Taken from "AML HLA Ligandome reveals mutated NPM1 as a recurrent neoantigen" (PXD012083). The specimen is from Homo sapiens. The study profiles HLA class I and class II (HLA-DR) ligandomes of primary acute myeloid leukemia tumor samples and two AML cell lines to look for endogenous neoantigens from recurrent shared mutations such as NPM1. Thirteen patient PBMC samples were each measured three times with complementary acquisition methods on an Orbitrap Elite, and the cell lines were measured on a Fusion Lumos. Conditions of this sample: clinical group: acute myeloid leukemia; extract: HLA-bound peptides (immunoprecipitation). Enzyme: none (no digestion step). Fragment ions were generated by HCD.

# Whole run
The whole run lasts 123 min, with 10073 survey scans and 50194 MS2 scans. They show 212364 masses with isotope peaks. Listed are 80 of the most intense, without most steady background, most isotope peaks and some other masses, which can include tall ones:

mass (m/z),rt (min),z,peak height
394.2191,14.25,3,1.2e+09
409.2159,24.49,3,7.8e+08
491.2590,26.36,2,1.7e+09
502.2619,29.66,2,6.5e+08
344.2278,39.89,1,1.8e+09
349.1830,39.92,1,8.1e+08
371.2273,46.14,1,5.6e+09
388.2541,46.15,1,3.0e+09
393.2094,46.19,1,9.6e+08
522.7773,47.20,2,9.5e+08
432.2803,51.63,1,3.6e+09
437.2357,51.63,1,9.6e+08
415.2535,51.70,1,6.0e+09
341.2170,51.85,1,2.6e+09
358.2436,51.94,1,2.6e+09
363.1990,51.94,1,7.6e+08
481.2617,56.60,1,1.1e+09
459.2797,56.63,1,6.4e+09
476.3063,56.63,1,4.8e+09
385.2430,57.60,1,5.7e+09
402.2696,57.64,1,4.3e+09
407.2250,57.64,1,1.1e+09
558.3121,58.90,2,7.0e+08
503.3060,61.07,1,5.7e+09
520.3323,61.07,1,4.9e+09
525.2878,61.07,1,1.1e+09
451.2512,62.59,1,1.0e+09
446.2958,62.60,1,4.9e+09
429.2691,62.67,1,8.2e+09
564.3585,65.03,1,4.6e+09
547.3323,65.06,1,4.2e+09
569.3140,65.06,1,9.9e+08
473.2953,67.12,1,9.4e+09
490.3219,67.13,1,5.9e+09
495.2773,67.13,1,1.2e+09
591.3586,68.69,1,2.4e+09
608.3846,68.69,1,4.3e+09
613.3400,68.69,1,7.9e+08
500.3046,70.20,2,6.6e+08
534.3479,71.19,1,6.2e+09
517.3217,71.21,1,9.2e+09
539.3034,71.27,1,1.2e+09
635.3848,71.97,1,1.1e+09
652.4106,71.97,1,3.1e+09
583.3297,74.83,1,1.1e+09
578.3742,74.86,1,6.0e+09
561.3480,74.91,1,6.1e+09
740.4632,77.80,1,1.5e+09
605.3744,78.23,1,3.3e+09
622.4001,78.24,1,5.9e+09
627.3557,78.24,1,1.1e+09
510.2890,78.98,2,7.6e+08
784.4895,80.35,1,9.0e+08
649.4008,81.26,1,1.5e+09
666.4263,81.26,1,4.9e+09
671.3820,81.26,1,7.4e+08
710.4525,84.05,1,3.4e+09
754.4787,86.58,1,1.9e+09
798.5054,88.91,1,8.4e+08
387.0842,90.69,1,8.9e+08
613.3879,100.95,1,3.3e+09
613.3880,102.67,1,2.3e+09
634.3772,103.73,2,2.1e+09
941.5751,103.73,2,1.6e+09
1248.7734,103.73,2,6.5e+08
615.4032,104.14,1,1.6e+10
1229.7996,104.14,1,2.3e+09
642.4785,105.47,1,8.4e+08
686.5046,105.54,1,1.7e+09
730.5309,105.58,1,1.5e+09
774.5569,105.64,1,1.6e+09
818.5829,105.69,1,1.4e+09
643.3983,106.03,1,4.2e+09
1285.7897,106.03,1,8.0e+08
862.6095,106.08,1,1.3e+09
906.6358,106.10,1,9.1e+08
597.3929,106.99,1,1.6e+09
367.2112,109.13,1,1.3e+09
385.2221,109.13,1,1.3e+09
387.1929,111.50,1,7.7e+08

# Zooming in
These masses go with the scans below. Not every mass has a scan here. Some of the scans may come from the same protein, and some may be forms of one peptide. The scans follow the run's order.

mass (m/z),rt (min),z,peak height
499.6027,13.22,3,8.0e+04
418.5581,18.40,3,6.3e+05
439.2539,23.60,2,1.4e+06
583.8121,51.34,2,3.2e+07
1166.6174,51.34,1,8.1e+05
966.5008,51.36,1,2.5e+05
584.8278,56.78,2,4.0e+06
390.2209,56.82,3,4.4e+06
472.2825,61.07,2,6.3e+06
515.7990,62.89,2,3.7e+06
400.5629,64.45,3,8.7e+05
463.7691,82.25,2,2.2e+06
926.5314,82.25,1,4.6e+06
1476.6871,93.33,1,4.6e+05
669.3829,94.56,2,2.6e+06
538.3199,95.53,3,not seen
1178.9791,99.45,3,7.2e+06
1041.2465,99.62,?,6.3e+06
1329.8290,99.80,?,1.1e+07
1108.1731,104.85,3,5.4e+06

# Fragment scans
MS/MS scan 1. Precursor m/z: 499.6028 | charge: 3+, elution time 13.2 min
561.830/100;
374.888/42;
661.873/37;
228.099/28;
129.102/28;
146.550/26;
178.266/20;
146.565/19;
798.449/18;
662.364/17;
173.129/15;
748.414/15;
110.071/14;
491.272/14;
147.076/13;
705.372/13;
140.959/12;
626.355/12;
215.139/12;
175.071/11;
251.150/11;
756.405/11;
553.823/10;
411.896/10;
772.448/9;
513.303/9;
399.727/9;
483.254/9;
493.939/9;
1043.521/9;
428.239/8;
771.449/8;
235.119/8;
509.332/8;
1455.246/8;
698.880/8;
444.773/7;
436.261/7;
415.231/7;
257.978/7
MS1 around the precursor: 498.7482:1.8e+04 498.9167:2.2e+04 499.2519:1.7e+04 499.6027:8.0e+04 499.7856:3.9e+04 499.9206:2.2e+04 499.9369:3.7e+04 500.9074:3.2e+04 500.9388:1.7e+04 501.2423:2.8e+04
Leading candidate: SSAEPHVSGVKRSR (0.90)
Peak identities:
561.830/100 y10^2+;
374.888/42 none;
661.873/37 y12^2+;
228.099/28 b3-H2O;
129.102/28 none;
146.550/26 none;
178.266/20 none;
146.565/19 none;
798.449/18 none;
662.364/17 none;
173.129/15 none;
748.414/15 none;
110.071/14 imm(H);
491.272/14 none;
147.076/13 a2;
705.372/13 none;
140.959/12 none;
626.355/12 y11^2+;
215.139/12 none;
175.071/11 b2;
251.150/11 none;
756.405/11 none;
553.823/10 none;
411.896/10 none;
772.448/9 y7-NH3;
513.303/9 y9^2+;
399.727/9 none;
483.254/9 none;
493.939/9 none;
1043.521/9 none;
428.239/8 none;
771.449/8 y7-H2O;
235.119/8 PH internal;
509.332/8 none;
1455.246/8 none;
698.880/8 none;
444.773/7 y8^2+;
436.261/7 y8-NH3^2+;
415.231/7 none;
257.978/7 none

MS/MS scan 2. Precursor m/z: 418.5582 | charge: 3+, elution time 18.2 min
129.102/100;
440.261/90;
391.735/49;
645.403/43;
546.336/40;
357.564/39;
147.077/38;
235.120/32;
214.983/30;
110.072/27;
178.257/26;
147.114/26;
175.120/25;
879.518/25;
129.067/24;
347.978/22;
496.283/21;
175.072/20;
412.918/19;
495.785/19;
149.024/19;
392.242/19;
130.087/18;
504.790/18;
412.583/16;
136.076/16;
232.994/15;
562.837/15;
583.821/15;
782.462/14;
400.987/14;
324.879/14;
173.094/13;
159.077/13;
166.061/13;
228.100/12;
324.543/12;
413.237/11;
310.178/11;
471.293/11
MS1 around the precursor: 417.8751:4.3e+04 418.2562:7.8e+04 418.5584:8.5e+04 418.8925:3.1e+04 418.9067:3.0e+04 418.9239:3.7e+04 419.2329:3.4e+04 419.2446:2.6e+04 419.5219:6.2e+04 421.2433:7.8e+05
Relative to scan 1, this peptide measures about 243.13 Da lighter. Shared peaks include scan 1's b2. Shifted by that mass, divided by the ion's charge: scan 1's y9^2+ to 391.74 (y7^2+ here), y10^2+ to 440.26 (y8^2+ here), y11^2+ to 504.79 (y9^2+ here).
Leading candidate: SSAEPHVSGVKR (0.99)
Peak identities:
129.102/100 none;
440.261/90 y8^2+;
391.735/49 y7^2+;
645.403/43 y6;
546.336/40 y5;
357.564/39 none;
147.077/38 a2;
235.120/32 PH internal;
214.983/30 none;
110.072/27 imm(H);
178.257/26 none;
147.114/26 none;
175.120/25 y1;
879.518/25 y8;
129.067/24 none;
347.978/22 none;
496.283/21 y9-H2O^2+ M+1;
175.072/20 b2;
412.918/19 none;
495.785/19 y9-H2O^2+;
149.024/19 none;
392.242/19 none;
130.087/18 none;
504.790/18 y9^2+;
412.583/16 none;
136.076/16 none;
232.994/15 none;
562.837/15 none;
583.821/15 y11^2+;
782.462/14 y7;
400.987/14 none;
324.879/14 none;
173.094/13 none;
159.077/13 SA internal;
166.061/13 none;
228.100/12 b3-H2O;
324.543/12 none;
413.237/11 none;
310.178/11 none;
471.293/11 none

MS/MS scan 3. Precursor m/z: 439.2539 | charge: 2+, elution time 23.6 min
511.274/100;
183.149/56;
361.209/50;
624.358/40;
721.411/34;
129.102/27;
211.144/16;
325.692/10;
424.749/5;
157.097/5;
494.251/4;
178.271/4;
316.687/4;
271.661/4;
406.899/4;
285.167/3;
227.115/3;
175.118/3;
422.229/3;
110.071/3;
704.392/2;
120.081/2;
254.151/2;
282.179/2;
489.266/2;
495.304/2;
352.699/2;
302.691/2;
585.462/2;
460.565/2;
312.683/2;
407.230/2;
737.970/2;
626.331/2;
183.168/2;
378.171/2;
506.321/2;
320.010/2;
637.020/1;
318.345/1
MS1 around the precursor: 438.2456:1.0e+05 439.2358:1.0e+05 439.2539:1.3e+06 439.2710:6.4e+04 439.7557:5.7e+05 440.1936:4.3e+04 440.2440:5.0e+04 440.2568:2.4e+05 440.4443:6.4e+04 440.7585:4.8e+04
Leading candidate: GVPIAGRHA (0.99)
Peak identities:
511.274/100 y5;
183.149/56 PI-CO internal;
361.209/50 y7^2+;
624.358/40 y6;
721.411/34 y7;
129.102/27 a2;
211.144/16 PI internal;
325.692/10 none;
424.749/5 none;
157.097/5 b2;
494.251/4 y5-NH3;
178.271/4 none;
316.687/4 none;
271.661/4 none;
406.899/4 none;
285.167/3 AGR internal;
227.115/3 y2;
175.118/3 none;
422.229/3 y4-H2O;
110.071/3 imm(H);
704.392/2 y7-NH3;
120.081/2 none;
254.151/2 b3;
282.179/2 PIA internal;
489.266/2 none;
495.304/2 PIAGR internal;
352.699/2 y7-NH3^2+;
302.691/2 none;
585.462/2 none;
460.565/2 none;
312.683/2 y6^2+;
407.230/2 none;
737.970/2 none;
626.331/2 none;
183.168/2 none;
378.171/2 none;
506.321/2 none;
320.010/2 none;
637.020/1 none;
318.345/1 none

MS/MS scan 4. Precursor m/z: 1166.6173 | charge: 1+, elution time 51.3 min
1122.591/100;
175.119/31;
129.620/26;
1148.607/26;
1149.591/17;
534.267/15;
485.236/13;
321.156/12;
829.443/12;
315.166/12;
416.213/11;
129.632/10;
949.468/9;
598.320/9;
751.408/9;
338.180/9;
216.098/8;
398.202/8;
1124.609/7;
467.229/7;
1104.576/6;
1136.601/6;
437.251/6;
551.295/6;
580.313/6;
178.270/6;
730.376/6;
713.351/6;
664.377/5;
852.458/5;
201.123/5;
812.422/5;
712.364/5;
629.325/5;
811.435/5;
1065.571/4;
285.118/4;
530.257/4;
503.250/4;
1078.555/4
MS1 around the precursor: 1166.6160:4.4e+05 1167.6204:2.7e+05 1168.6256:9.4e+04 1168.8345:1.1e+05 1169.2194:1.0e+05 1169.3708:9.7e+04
Leading candidate: TVNTSLNVYR (0.99)
Peak identities:
1122.591/100 none;
175.119/31 y1;
129.620/26 none;
1148.607/26 precursor-H2O;
1149.591/17 precursor-NH3;
534.267/15 none;
485.236/13 b5-H2O;
321.156/12 none;
829.443/12 b8;
315.166/12 b3;
416.213/11 b4;
129.632/10 none;
949.468/9 y8-NH3;
598.320/9 b6-H2O;
751.408/9 y6;
338.180/9 y2;
216.098/8 NT internal;
398.202/8 none;
1124.609/7 none;
467.229/7 none;
1104.576/6 none;
1136.601/6 none;
437.251/6 y3;
551.295/6 y4;
580.313/6 none;
178.270/6 none;
730.376/6 b7;
713.351/6 b7-NH3;
664.377/5 y5;
852.458/5 y7;
201.123/5 b2;
812.422/5 b8-NH3;
712.364/5 b7-H2O;
629.325/5 none;
811.435/5 b8-H2O;
1065.571/4 y9;
285.118/4 none;
530.257/4 none;
503.250/4 b5;
1078.555/4 none

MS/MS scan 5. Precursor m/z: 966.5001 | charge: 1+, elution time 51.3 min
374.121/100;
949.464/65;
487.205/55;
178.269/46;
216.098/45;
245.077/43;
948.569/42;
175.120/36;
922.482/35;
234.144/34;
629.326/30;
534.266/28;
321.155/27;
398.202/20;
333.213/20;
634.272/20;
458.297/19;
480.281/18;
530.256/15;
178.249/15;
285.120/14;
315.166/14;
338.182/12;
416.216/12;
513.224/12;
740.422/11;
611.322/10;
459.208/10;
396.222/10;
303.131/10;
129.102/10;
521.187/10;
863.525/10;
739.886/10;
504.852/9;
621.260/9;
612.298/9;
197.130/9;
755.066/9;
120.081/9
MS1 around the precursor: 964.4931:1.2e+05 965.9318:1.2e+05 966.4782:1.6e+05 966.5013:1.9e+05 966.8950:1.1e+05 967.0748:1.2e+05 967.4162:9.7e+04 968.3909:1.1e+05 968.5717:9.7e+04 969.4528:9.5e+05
Relative to scan 4, this peptide measures about 200.12 Da lighter. Shared peaks include scan 4's y1 and y2. Moved by the same mass: scan 4's b4 to 216.10 (b2 here), b5 to 303.13 (b3 here), b7 to 530.26 (b5 here), b8 to 629.33 (b6 here).
Leading candidate: NTSLNVYR (0.99)
Peak identities:
374.121/100 none;
949.464/65 precursor-NH3;
487.205/55 none;
178.269/46 none;
216.098/45 b2;
245.077/43 none;
948.569/42 none;
175.120/36 y1;
922.482/35 none;
234.144/34 none;
629.326/30 b6;
534.266/28 y4-NH3;
321.155/27 none;
398.202/20 b4-H2O;
333.213/20 none;
634.272/20 none;
458.297/19 none;
480.281/18 none;
530.256/15 b5;
178.249/15 none;
285.120/14 none;
315.166/14 SLN internal;
338.182/12 y2;
416.216/12 b4;
513.224/12 b5-NH3;
740.422/11 none;
611.322/10 b6-H2O;
459.208/10 none;
396.222/10 none;
303.131/10 b3;
129.102/10 none;
521.187/10 none;
863.525/10 none;
739.886/10 none;
504.852/9 none;
621.260/9 none;
612.298/9 b6-NH3;
197.130/9 none;
755.066/9 none;
120.081/9 none
Probable second peptide in the scan: DEEIFVSK, charge 1, m/z 966.48; its peaks: 234.14 [y2] | 245.08 [b2] | 333.21 [y3] | 374.12 [b3] | 480.28 [y4] | 487.21 [b4] | 634.27 [b5]

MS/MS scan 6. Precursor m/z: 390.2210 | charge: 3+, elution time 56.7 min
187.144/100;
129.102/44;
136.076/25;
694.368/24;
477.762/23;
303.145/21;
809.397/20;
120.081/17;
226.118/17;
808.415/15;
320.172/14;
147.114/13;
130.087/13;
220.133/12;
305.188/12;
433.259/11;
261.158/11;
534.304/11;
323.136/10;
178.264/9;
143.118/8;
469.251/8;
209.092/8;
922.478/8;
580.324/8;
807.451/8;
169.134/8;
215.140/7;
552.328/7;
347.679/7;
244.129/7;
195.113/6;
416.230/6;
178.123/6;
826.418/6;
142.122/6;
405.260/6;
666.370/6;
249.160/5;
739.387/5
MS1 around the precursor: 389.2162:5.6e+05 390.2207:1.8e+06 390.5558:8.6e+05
Leading candidate: TLYRIFNNK (0.99)
Peak identities:
187.144/100 a2;
129.102/44 y1-H2O;
136.076/25 imm(Y);
694.368/24 none;
477.762/23 y7^2+;
303.145/21 none;
809.397/20 none;
120.081/17 imm(F);
226.118/17 none;
808.415/15 none;
320.172/14 YR internal;
147.114/13 y1;
130.087/13 y1-NH3;
220.133/12 none;
305.188/12 none;
433.259/11 LYR internal;
261.158/11 y2;
534.304/11 b4;
323.136/10 none;
178.264/9 none;
143.118/8 none;
469.251/8 y7-NH3^2+;
209.092/8 none;
922.478/8 none;
580.324/8 YRIF internal;
807.451/8 none;
169.134/8 none;
215.140/7 b2;
552.328/7 none;
347.679/7 none;
244.129/7 y2-NH3;
195.113/6 none;
416.230/6 none;
178.123/6 none;
826.418/6 none;
142.122/6 none;
405.260/6 none;
666.370/6 none;
249.160/5 none;
739.387/5 none

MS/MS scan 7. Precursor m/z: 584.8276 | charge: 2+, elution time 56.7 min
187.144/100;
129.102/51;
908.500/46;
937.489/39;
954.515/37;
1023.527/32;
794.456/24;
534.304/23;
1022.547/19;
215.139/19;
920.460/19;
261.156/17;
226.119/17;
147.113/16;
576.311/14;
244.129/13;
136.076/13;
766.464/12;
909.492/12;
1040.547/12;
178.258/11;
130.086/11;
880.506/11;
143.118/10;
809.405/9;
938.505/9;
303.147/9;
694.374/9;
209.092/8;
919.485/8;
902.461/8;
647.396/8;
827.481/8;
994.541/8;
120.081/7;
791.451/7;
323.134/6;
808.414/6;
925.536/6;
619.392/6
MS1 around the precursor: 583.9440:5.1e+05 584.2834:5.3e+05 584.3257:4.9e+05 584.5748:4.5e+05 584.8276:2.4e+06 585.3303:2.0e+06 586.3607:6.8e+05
The same neutral mass as scan 6, at another charge and at about the same time. Recurring here: that scan's b2, b4, y1 and y2.
Leading candidate: TLYRIFNNK (0.99)
Peak identities:
187.144/100 a2;
129.102/51 y1-H2O;
908.500/46 b7;
937.489/39 y7-NH3;
954.515/37 y7;
1023.527/32 none;
794.456/24 b6;
534.304/23 b4;
1022.547/19 b8;
215.139/19 b2;
920.460/19 none;
261.156/17 y2;
226.119/17 none;
147.113/16 y1;
576.311/14 precursor-NH3^2+;
244.129/13 y2-NH3;
136.076/13 imm(Y);
766.464/12 a6;
909.492/12 none;
1040.547/12 none;
178.258/11 none;
130.086/11 y1-NH3;
880.506/11 a7;
143.118/10 none;
809.405/9 none;
938.505/9 none;
303.147/9 none;
694.374/9 none;
209.092/8 none;
919.485/8 none;
902.461/8 none;
647.396/8 none;
827.481/8 none;
994.541/8 none;
120.081/7 imm(F);
791.451/7 y6;
323.134/6 none;
808.414/6 none;
925.536/6 none;
619.392/6 none

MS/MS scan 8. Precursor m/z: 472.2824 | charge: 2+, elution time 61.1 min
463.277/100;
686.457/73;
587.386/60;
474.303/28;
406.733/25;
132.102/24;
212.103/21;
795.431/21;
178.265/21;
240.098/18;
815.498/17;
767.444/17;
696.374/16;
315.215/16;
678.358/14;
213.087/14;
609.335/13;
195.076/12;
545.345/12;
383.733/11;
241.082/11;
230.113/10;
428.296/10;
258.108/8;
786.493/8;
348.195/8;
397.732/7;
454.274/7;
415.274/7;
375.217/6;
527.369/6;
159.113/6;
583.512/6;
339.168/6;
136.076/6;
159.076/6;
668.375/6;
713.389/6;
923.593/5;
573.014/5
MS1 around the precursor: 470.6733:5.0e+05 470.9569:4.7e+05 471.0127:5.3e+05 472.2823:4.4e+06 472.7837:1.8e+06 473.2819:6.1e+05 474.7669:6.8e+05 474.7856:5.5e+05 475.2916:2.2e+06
Leading candidate: QEVIRSVL (0.99)
Peak identities:
463.277/100 precursor-H2O^2+;
686.457/73 y6;
587.386/60 y5;
474.303/28 y4;
406.733/25 b7^2+;
132.102/24 y1;
212.103/21 none;
795.431/21 b7-NH3;
178.265/21 none;
240.098/18 b2-H2O;
815.498/17 y7;
767.444/17 none;
696.374/16 b6-NH3;
315.215/16 none;
678.358/14 none;
213.087/14 none;
609.335/13 b5-NH3;
195.076/12 none;
545.345/12 none;
383.733/11 none;
241.082/11 b2-NH3;
230.113/10 a2;
428.296/10 none;
258.108/8 b2;
786.493/8 none;
348.195/8 b6-H2O^2+;
397.732/7 b7-H2O^2+;
454.274/7 none;
415.274/7 none;
375.217/6 none;
527.369/6 none;
159.113/6 none;
583.512/6 none;
339.168/6 b3-H2O;
136.076/6 none;
159.076/6 none;
668.375/6 none;
713.389/6 b6;
923.593/5 none;
573.014/5 none

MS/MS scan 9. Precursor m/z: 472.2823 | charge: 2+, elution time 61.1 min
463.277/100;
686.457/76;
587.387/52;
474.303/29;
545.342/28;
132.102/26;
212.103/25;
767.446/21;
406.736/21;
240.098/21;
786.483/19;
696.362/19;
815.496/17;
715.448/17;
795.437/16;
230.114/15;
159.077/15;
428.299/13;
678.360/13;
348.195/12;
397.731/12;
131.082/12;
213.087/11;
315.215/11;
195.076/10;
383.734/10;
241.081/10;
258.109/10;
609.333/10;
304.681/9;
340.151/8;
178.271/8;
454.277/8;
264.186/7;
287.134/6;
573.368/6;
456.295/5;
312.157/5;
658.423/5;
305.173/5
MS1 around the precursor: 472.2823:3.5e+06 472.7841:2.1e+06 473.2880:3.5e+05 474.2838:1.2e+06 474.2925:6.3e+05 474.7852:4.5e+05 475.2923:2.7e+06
The same precursor as scan 8 and at about the same time. Shared peaks include scan 8's b2, b7^2+, y1, y4, y5, y6 and y7.
Leading candidate: QEVIRSVL (0.99)
Peak identities:
463.277/100 precursor-H2O^2+;
686.457/76 y6;
587.387/52 y5;
474.303/29 y4;
545.342/28 none;
132.102/26 y1;
212.103/25 none;
767.446/21 none;
406.736/21 b7^2+;
240.098/21 b2-H2O;
786.483/19 none;
696.362/19 b6-NH3;
815.496/17 y7;
715.448/17 none;
795.437/16 b7-NH3;
230.114/15 a2;
159.077/15 none;
428.299/13 none;
678.360/13 none;
348.195/12 b6-H2O^2+;
397.731/12 b7-H2O^2+;
131.082/12 none;
213.087/11 none;
315.215/11 none;
195.076/10 none;
383.734/10 none;
241.081/10 b2-NH3;
258.109/10 b2;
609.333/10 b5-NH3;
304.681/9 b5-H2O^2+;
340.151/8 b3-NH3;
178.271/8 none;
454.277/8 none;
264.186/7 none;
287.134/6 none;
573.368/6 none;
456.295/5 y4-H2O;
312.157/5 none;
658.423/5 none;
305.173/5 b5-NH3^2+

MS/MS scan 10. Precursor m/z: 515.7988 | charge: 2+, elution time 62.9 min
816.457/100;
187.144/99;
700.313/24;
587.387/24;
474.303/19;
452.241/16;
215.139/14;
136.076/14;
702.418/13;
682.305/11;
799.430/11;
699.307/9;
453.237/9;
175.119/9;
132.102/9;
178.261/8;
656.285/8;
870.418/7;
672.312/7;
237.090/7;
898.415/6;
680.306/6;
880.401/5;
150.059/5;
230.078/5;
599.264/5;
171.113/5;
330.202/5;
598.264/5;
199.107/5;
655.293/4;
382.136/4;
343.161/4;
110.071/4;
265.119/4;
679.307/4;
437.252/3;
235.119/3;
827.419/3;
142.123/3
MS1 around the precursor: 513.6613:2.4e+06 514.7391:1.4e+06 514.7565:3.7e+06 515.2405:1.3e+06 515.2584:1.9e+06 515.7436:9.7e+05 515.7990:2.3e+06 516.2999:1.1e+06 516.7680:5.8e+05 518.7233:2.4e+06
Leading candidate: TINDISVLR (0.99)
Peak identities:
816.457/100 y7;
187.144/99 a2;
700.313/24 none;
587.387/24 y5;
474.303/19 y4;
452.241/16 none;
215.139/14 b2;
136.076/14 none;
702.418/13 y6;
682.305/11 none;
799.430/11 y7-NH3;
699.307/9 none;
453.237/9 none;
175.119/9 y1;
132.102/9 none;
178.261/8 none;
656.285/8 none;
870.418/7 none;
672.312/7 none;
237.090/7 none;
898.415/6 none;
680.306/6 none;
880.401/5 none;
150.059/5 none;
230.078/5 ND internal;
599.264/5 none;
171.113/5 none;
330.202/5 none;
598.264/5 none;
199.107/5 none;
655.293/4 none;
382.136/4 none;
343.161/4 IND internal;
110.071/4 none;
265.119/4 none;
679.307/4 none;
437.252/3 none;
235.119/3 none;
827.419/3 none;
142.123/3 none

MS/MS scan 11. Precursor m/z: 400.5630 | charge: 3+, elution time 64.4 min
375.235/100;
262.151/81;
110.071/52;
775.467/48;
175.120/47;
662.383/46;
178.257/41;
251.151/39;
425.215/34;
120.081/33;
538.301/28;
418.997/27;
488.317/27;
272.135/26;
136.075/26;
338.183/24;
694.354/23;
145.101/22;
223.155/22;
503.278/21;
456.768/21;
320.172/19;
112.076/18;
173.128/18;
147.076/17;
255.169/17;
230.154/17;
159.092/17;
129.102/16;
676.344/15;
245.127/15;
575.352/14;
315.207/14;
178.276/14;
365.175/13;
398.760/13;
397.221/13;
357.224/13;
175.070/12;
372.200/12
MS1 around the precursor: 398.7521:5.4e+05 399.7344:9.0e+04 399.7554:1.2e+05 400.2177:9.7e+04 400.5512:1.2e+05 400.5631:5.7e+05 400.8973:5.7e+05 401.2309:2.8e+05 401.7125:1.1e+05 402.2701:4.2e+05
Leading candidate: SSIHLSSLISR (0.99)
Peak identities:
375.235/100 y3;
262.151/81 y2;
110.071/52 imm(H);
775.467/48 y7;
175.120/47 y1;
662.383/46 y6;
178.257/41 none;
251.151/39 IH internal;
425.215/34 b4;
120.081/33 none;
538.301/28 b5;
418.997/27 none;
488.317/27 y4;
272.135/26 none;
136.075/26 none;
338.183/24 SIH internal;
694.354/23 b7-H2O;
145.101/22 none;
223.155/22 IH-CO internal;
503.278/21 none;
456.768/21 y8^2+;
320.172/19 SIH-H2O internal;
112.076/18 none;
173.128/18 none;
147.076/17 a2;
255.169/17 none;
230.154/17 none;
159.092/17 none;
129.102/16 none;
676.344/15 none;
245.127/15 y2-NH3;
575.352/14 y5;
315.207/14 none;
178.276/14 none;
365.175/13 none;
398.760/13 none;
397.221/13 a4;
357.224/13 y3-H2O;
175.070/12 b2;
372.200/12 none

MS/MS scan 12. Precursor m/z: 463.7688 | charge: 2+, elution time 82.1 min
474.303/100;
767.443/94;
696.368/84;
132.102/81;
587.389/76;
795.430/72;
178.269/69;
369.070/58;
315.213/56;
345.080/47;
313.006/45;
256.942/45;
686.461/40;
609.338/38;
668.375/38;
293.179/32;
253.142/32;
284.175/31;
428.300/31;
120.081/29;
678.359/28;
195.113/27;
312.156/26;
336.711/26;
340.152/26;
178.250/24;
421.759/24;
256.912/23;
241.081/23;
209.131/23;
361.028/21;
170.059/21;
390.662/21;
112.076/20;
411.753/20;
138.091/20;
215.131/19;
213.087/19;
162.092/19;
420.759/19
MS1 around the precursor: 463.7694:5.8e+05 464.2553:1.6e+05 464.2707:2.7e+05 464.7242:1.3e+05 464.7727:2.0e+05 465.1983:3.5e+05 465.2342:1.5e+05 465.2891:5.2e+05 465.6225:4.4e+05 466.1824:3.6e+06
Relative to scan 9, this peptide measures about 17.03 Da lighter. Shared peaks include scan 9's y1, y4, y5 and y6. Shifted by that mass: scan 9's b2 to 241.08.
Leading candidate: [Gln->pyro-Glu]-QEVIRSVL (0.99)
Peak identities:
474.303/100 y4;
767.443/94 a7;
696.368/84 b6;
132.102/81 y1;
587.389/76 y5;
795.430/72 b7;
178.269/69 none;
369.070/58 none;
315.213/56 none;
345.080/47 none;
313.006/45 none;
256.942/45 none;
686.461/40 y6;
609.338/38 b5;
668.375/38 a6;
293.179/32 none;
253.142/32 none;
284.175/31 none;
428.300/31 none;
120.081/29 none;
678.359/28 b6-H2O;
195.113/27 none;
312.156/26 a3;
336.711/26 none;
340.152/26 b3;
178.250/24 none;
421.759/24 none;
256.912/23 none;
241.081/23 b2;
209.131/23 none;
361.028/21 none;
170.059/21 none;
390.662/21 none;
112.076/20 none;
411.753/20 none;
138.091/20 none;
215.131/19 none;
213.087/19 a2;
162.092/19 none;
420.759/19 none

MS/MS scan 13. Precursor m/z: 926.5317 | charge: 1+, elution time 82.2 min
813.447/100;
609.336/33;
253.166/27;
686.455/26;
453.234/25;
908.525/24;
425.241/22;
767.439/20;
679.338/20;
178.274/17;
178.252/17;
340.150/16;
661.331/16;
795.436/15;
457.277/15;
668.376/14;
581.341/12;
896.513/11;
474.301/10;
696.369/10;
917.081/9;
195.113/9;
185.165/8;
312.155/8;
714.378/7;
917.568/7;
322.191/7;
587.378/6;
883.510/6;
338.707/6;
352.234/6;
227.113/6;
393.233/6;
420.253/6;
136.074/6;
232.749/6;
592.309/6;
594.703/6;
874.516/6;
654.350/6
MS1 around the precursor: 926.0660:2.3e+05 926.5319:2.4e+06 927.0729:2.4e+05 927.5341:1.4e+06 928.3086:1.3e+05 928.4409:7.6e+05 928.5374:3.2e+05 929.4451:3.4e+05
The same neutral mass as scan 12, at another charge and at about the same time. Recurring here: scan 12's b3, b5, b6, b7, y4 and y6.
Leading candidate: [Gln->pyro-Glu]-QEVIRSVL (0.99)
Peak identities:
813.447/100 none;
609.336/33 b5;
253.166/27 none;
686.455/26 y6;
453.234/25 b4;
908.525/24 precursor-H2O;
425.241/22 a4;
767.439/20 a7;
679.338/20 b6-NH3;
178.274/17 none;
178.252/17 none;
340.150/16 b3;
661.331/16 none;
795.436/15 b7;
457.277/15 y4-NH3;
668.376/14 a6;
581.341/12 a5;
896.513/11 none;
474.301/10 y4;
696.369/10 b6;
917.081/9 none;
195.113/9 none;
185.165/8 none;
312.155/8 a3;
714.378/7 none;
917.568/7 none;
322.191/7 none;
587.378/6 none;
883.510/6 none;
338.707/6 none;
352.234/6 none;
227.113/6 none;
393.233/6 none;
420.253/6 none;
136.074/6 none;
232.749/6 none;
592.309/6 b5-NH3;
594.703/6 none;
874.516/6 none;
654.350/6 none

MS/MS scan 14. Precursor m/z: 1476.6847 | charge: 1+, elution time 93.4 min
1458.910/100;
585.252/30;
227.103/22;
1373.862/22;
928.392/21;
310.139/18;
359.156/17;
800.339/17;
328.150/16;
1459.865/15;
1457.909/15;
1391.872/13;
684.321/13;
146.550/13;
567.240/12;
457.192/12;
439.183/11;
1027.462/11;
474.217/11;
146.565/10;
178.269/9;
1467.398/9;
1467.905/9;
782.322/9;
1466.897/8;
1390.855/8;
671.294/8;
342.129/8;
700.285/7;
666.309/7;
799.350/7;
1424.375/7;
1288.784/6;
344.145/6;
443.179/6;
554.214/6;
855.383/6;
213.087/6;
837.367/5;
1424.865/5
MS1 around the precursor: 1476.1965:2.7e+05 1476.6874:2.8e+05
Leading candidate: DLDPETEQVNGLF (0.90)
Peak identities:
1458.910/100 none;
585.252/30 none;
227.103/22 none;
1373.862/22 none;
928.392/21 b8;
310.139/18 none;
359.156/17 none;
800.339/17 b7;
328.150/16 none;
1459.865/15 none;
1457.909/15 none;
1391.872/13 none;
684.321/13 none;
146.550/13 none;
567.240/12 none;
457.192/12 none;
439.183/11 none;
1027.462/11 b9;
474.217/11 none;
146.565/10 none;
178.269/9 none;
1467.398/9 none;
1467.905/9 none;
782.322/9 b7-H2O;
1466.897/8 none;
1390.855/8 none;
671.294/8 b6;
342.129/8 none;
700.285/7 none;
666.309/7 none;
799.350/7 none;
1424.375/7 none;
1288.784/6 none;
344.145/6 b3;
443.179/6 none;
554.214/6 none;
855.383/6 none;
213.087/6 none;
837.367/5 none;
1424.865/5 none

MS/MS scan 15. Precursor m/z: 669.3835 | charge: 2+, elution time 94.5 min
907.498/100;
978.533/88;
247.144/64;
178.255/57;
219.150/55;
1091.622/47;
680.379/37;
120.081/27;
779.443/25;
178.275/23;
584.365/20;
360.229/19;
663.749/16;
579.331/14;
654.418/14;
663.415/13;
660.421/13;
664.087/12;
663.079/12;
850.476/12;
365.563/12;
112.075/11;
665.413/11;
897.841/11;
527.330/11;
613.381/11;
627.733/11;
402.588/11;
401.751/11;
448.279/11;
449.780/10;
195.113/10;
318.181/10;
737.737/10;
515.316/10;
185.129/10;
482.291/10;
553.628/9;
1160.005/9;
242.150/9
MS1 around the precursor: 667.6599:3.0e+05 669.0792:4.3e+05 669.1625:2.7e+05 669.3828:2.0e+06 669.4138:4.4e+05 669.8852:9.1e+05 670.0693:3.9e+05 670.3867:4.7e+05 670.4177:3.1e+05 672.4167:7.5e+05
Leading candidate: FVIAGAVTGSLFR (0.99)
Peak identities:
907.498/100 y9;
978.533/88 y10;
247.144/64 b2;
178.255/57 none;
219.150/55 a2;
1091.622/47 y11;
680.379/37 y6;
120.081/27 imm(F);
779.443/25 y7;
178.275/23 none;
584.365/20 none;
360.229/19 b3;
663.749/16 none;
579.331/14 y5;
654.418/14 none;
663.415/13 none;
660.421/13 none;
664.087/12 none;
663.079/12 none;
850.476/12 y8;
365.563/12 none;
112.075/11 none;
665.413/11 none;
897.841/11 none;
527.330/11 none;
613.381/11 none;
627.733/11 none;
402.588/11 none;
401.751/11 none;
448.279/11 none;
449.780/10 none;
195.113/10 none;
318.181/10 none;
737.737/10 none;
515.316/10 none;
185.129/10 IA internal;
482.291/10 none;
553.628/9 none;
1160.005/9 none;
242.150/9 IAG internal

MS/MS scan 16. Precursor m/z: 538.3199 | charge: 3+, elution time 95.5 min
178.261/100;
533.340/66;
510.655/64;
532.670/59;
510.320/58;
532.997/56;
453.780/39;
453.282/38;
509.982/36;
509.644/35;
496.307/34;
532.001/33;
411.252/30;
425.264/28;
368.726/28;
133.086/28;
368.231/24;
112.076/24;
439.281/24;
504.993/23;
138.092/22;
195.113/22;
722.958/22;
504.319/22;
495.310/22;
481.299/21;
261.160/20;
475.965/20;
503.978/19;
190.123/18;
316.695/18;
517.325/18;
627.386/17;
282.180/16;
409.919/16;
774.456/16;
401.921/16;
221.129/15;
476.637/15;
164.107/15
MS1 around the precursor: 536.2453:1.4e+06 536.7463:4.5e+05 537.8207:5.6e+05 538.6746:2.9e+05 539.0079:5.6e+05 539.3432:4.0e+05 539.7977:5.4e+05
Leading candidate: not identified

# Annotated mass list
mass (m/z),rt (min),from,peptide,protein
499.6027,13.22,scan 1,SSAEPHVSGVKRSR,TRIM28
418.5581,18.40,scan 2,SSAEPHVSGVKR,TRIM28
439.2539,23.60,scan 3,GVPIAGRHA,MTHFD1
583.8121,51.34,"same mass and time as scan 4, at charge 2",TVNTSLNVYR,TIMMDC1
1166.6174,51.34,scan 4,TVNTSLNVYR,TIMMDC1
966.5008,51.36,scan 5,NTSLNVYR,TIMMDC1
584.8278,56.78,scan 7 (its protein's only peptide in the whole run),TLYRIFNNK,EXOSC7 (rests on one peptide)
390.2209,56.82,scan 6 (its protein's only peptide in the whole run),TLYRIFNNK,EXOSC7 (rests on one peptide)
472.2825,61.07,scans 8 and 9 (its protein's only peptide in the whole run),QEVIRSVL,TOLLIP (rests on one peptide)
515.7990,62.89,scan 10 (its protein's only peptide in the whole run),TINDISVLR,AARSD1 (rests on one peptide)
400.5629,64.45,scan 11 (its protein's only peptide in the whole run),SSIHLSSLISR,KAT14 (rests on one peptide)
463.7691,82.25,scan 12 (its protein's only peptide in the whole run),[Gln->pyro-Glu]-QEVIRSVL,TOLLIP (rests on one peptide)
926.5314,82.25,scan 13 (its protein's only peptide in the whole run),[Gln->pyro-Glu]-QEVIRSVL,TOLLIP (rests on one peptide)
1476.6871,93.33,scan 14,DLDPETEQVNGLF,MTHFD1
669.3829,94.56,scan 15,FVIAGAVTGSLFR,TIMMDC1
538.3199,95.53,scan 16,unknown,-
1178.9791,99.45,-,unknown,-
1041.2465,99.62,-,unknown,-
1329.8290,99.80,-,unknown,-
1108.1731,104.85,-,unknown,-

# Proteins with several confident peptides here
- Scans 1 and 2: 2 peptides of Transcription intermediary factor 1-beta (TRIM28, Q13263). These scans cover residues 459-472 of its 835 residues.
- Scans 3 and 14: 2 peptides of C-1-tetrahydrofolate synthase, cytoplasmic (MTHFD1, P11586). These scans cover residues 160-168 and 923-935 of its 935 residues.
- Scans 4, 5 and 15: 3 peptides of Complex I assembly factor TIMMDC1, mitochondrial (TIMMDC1, Q9NPL8). These scans cover residues 151-160 and 168-180 of its 285 residues.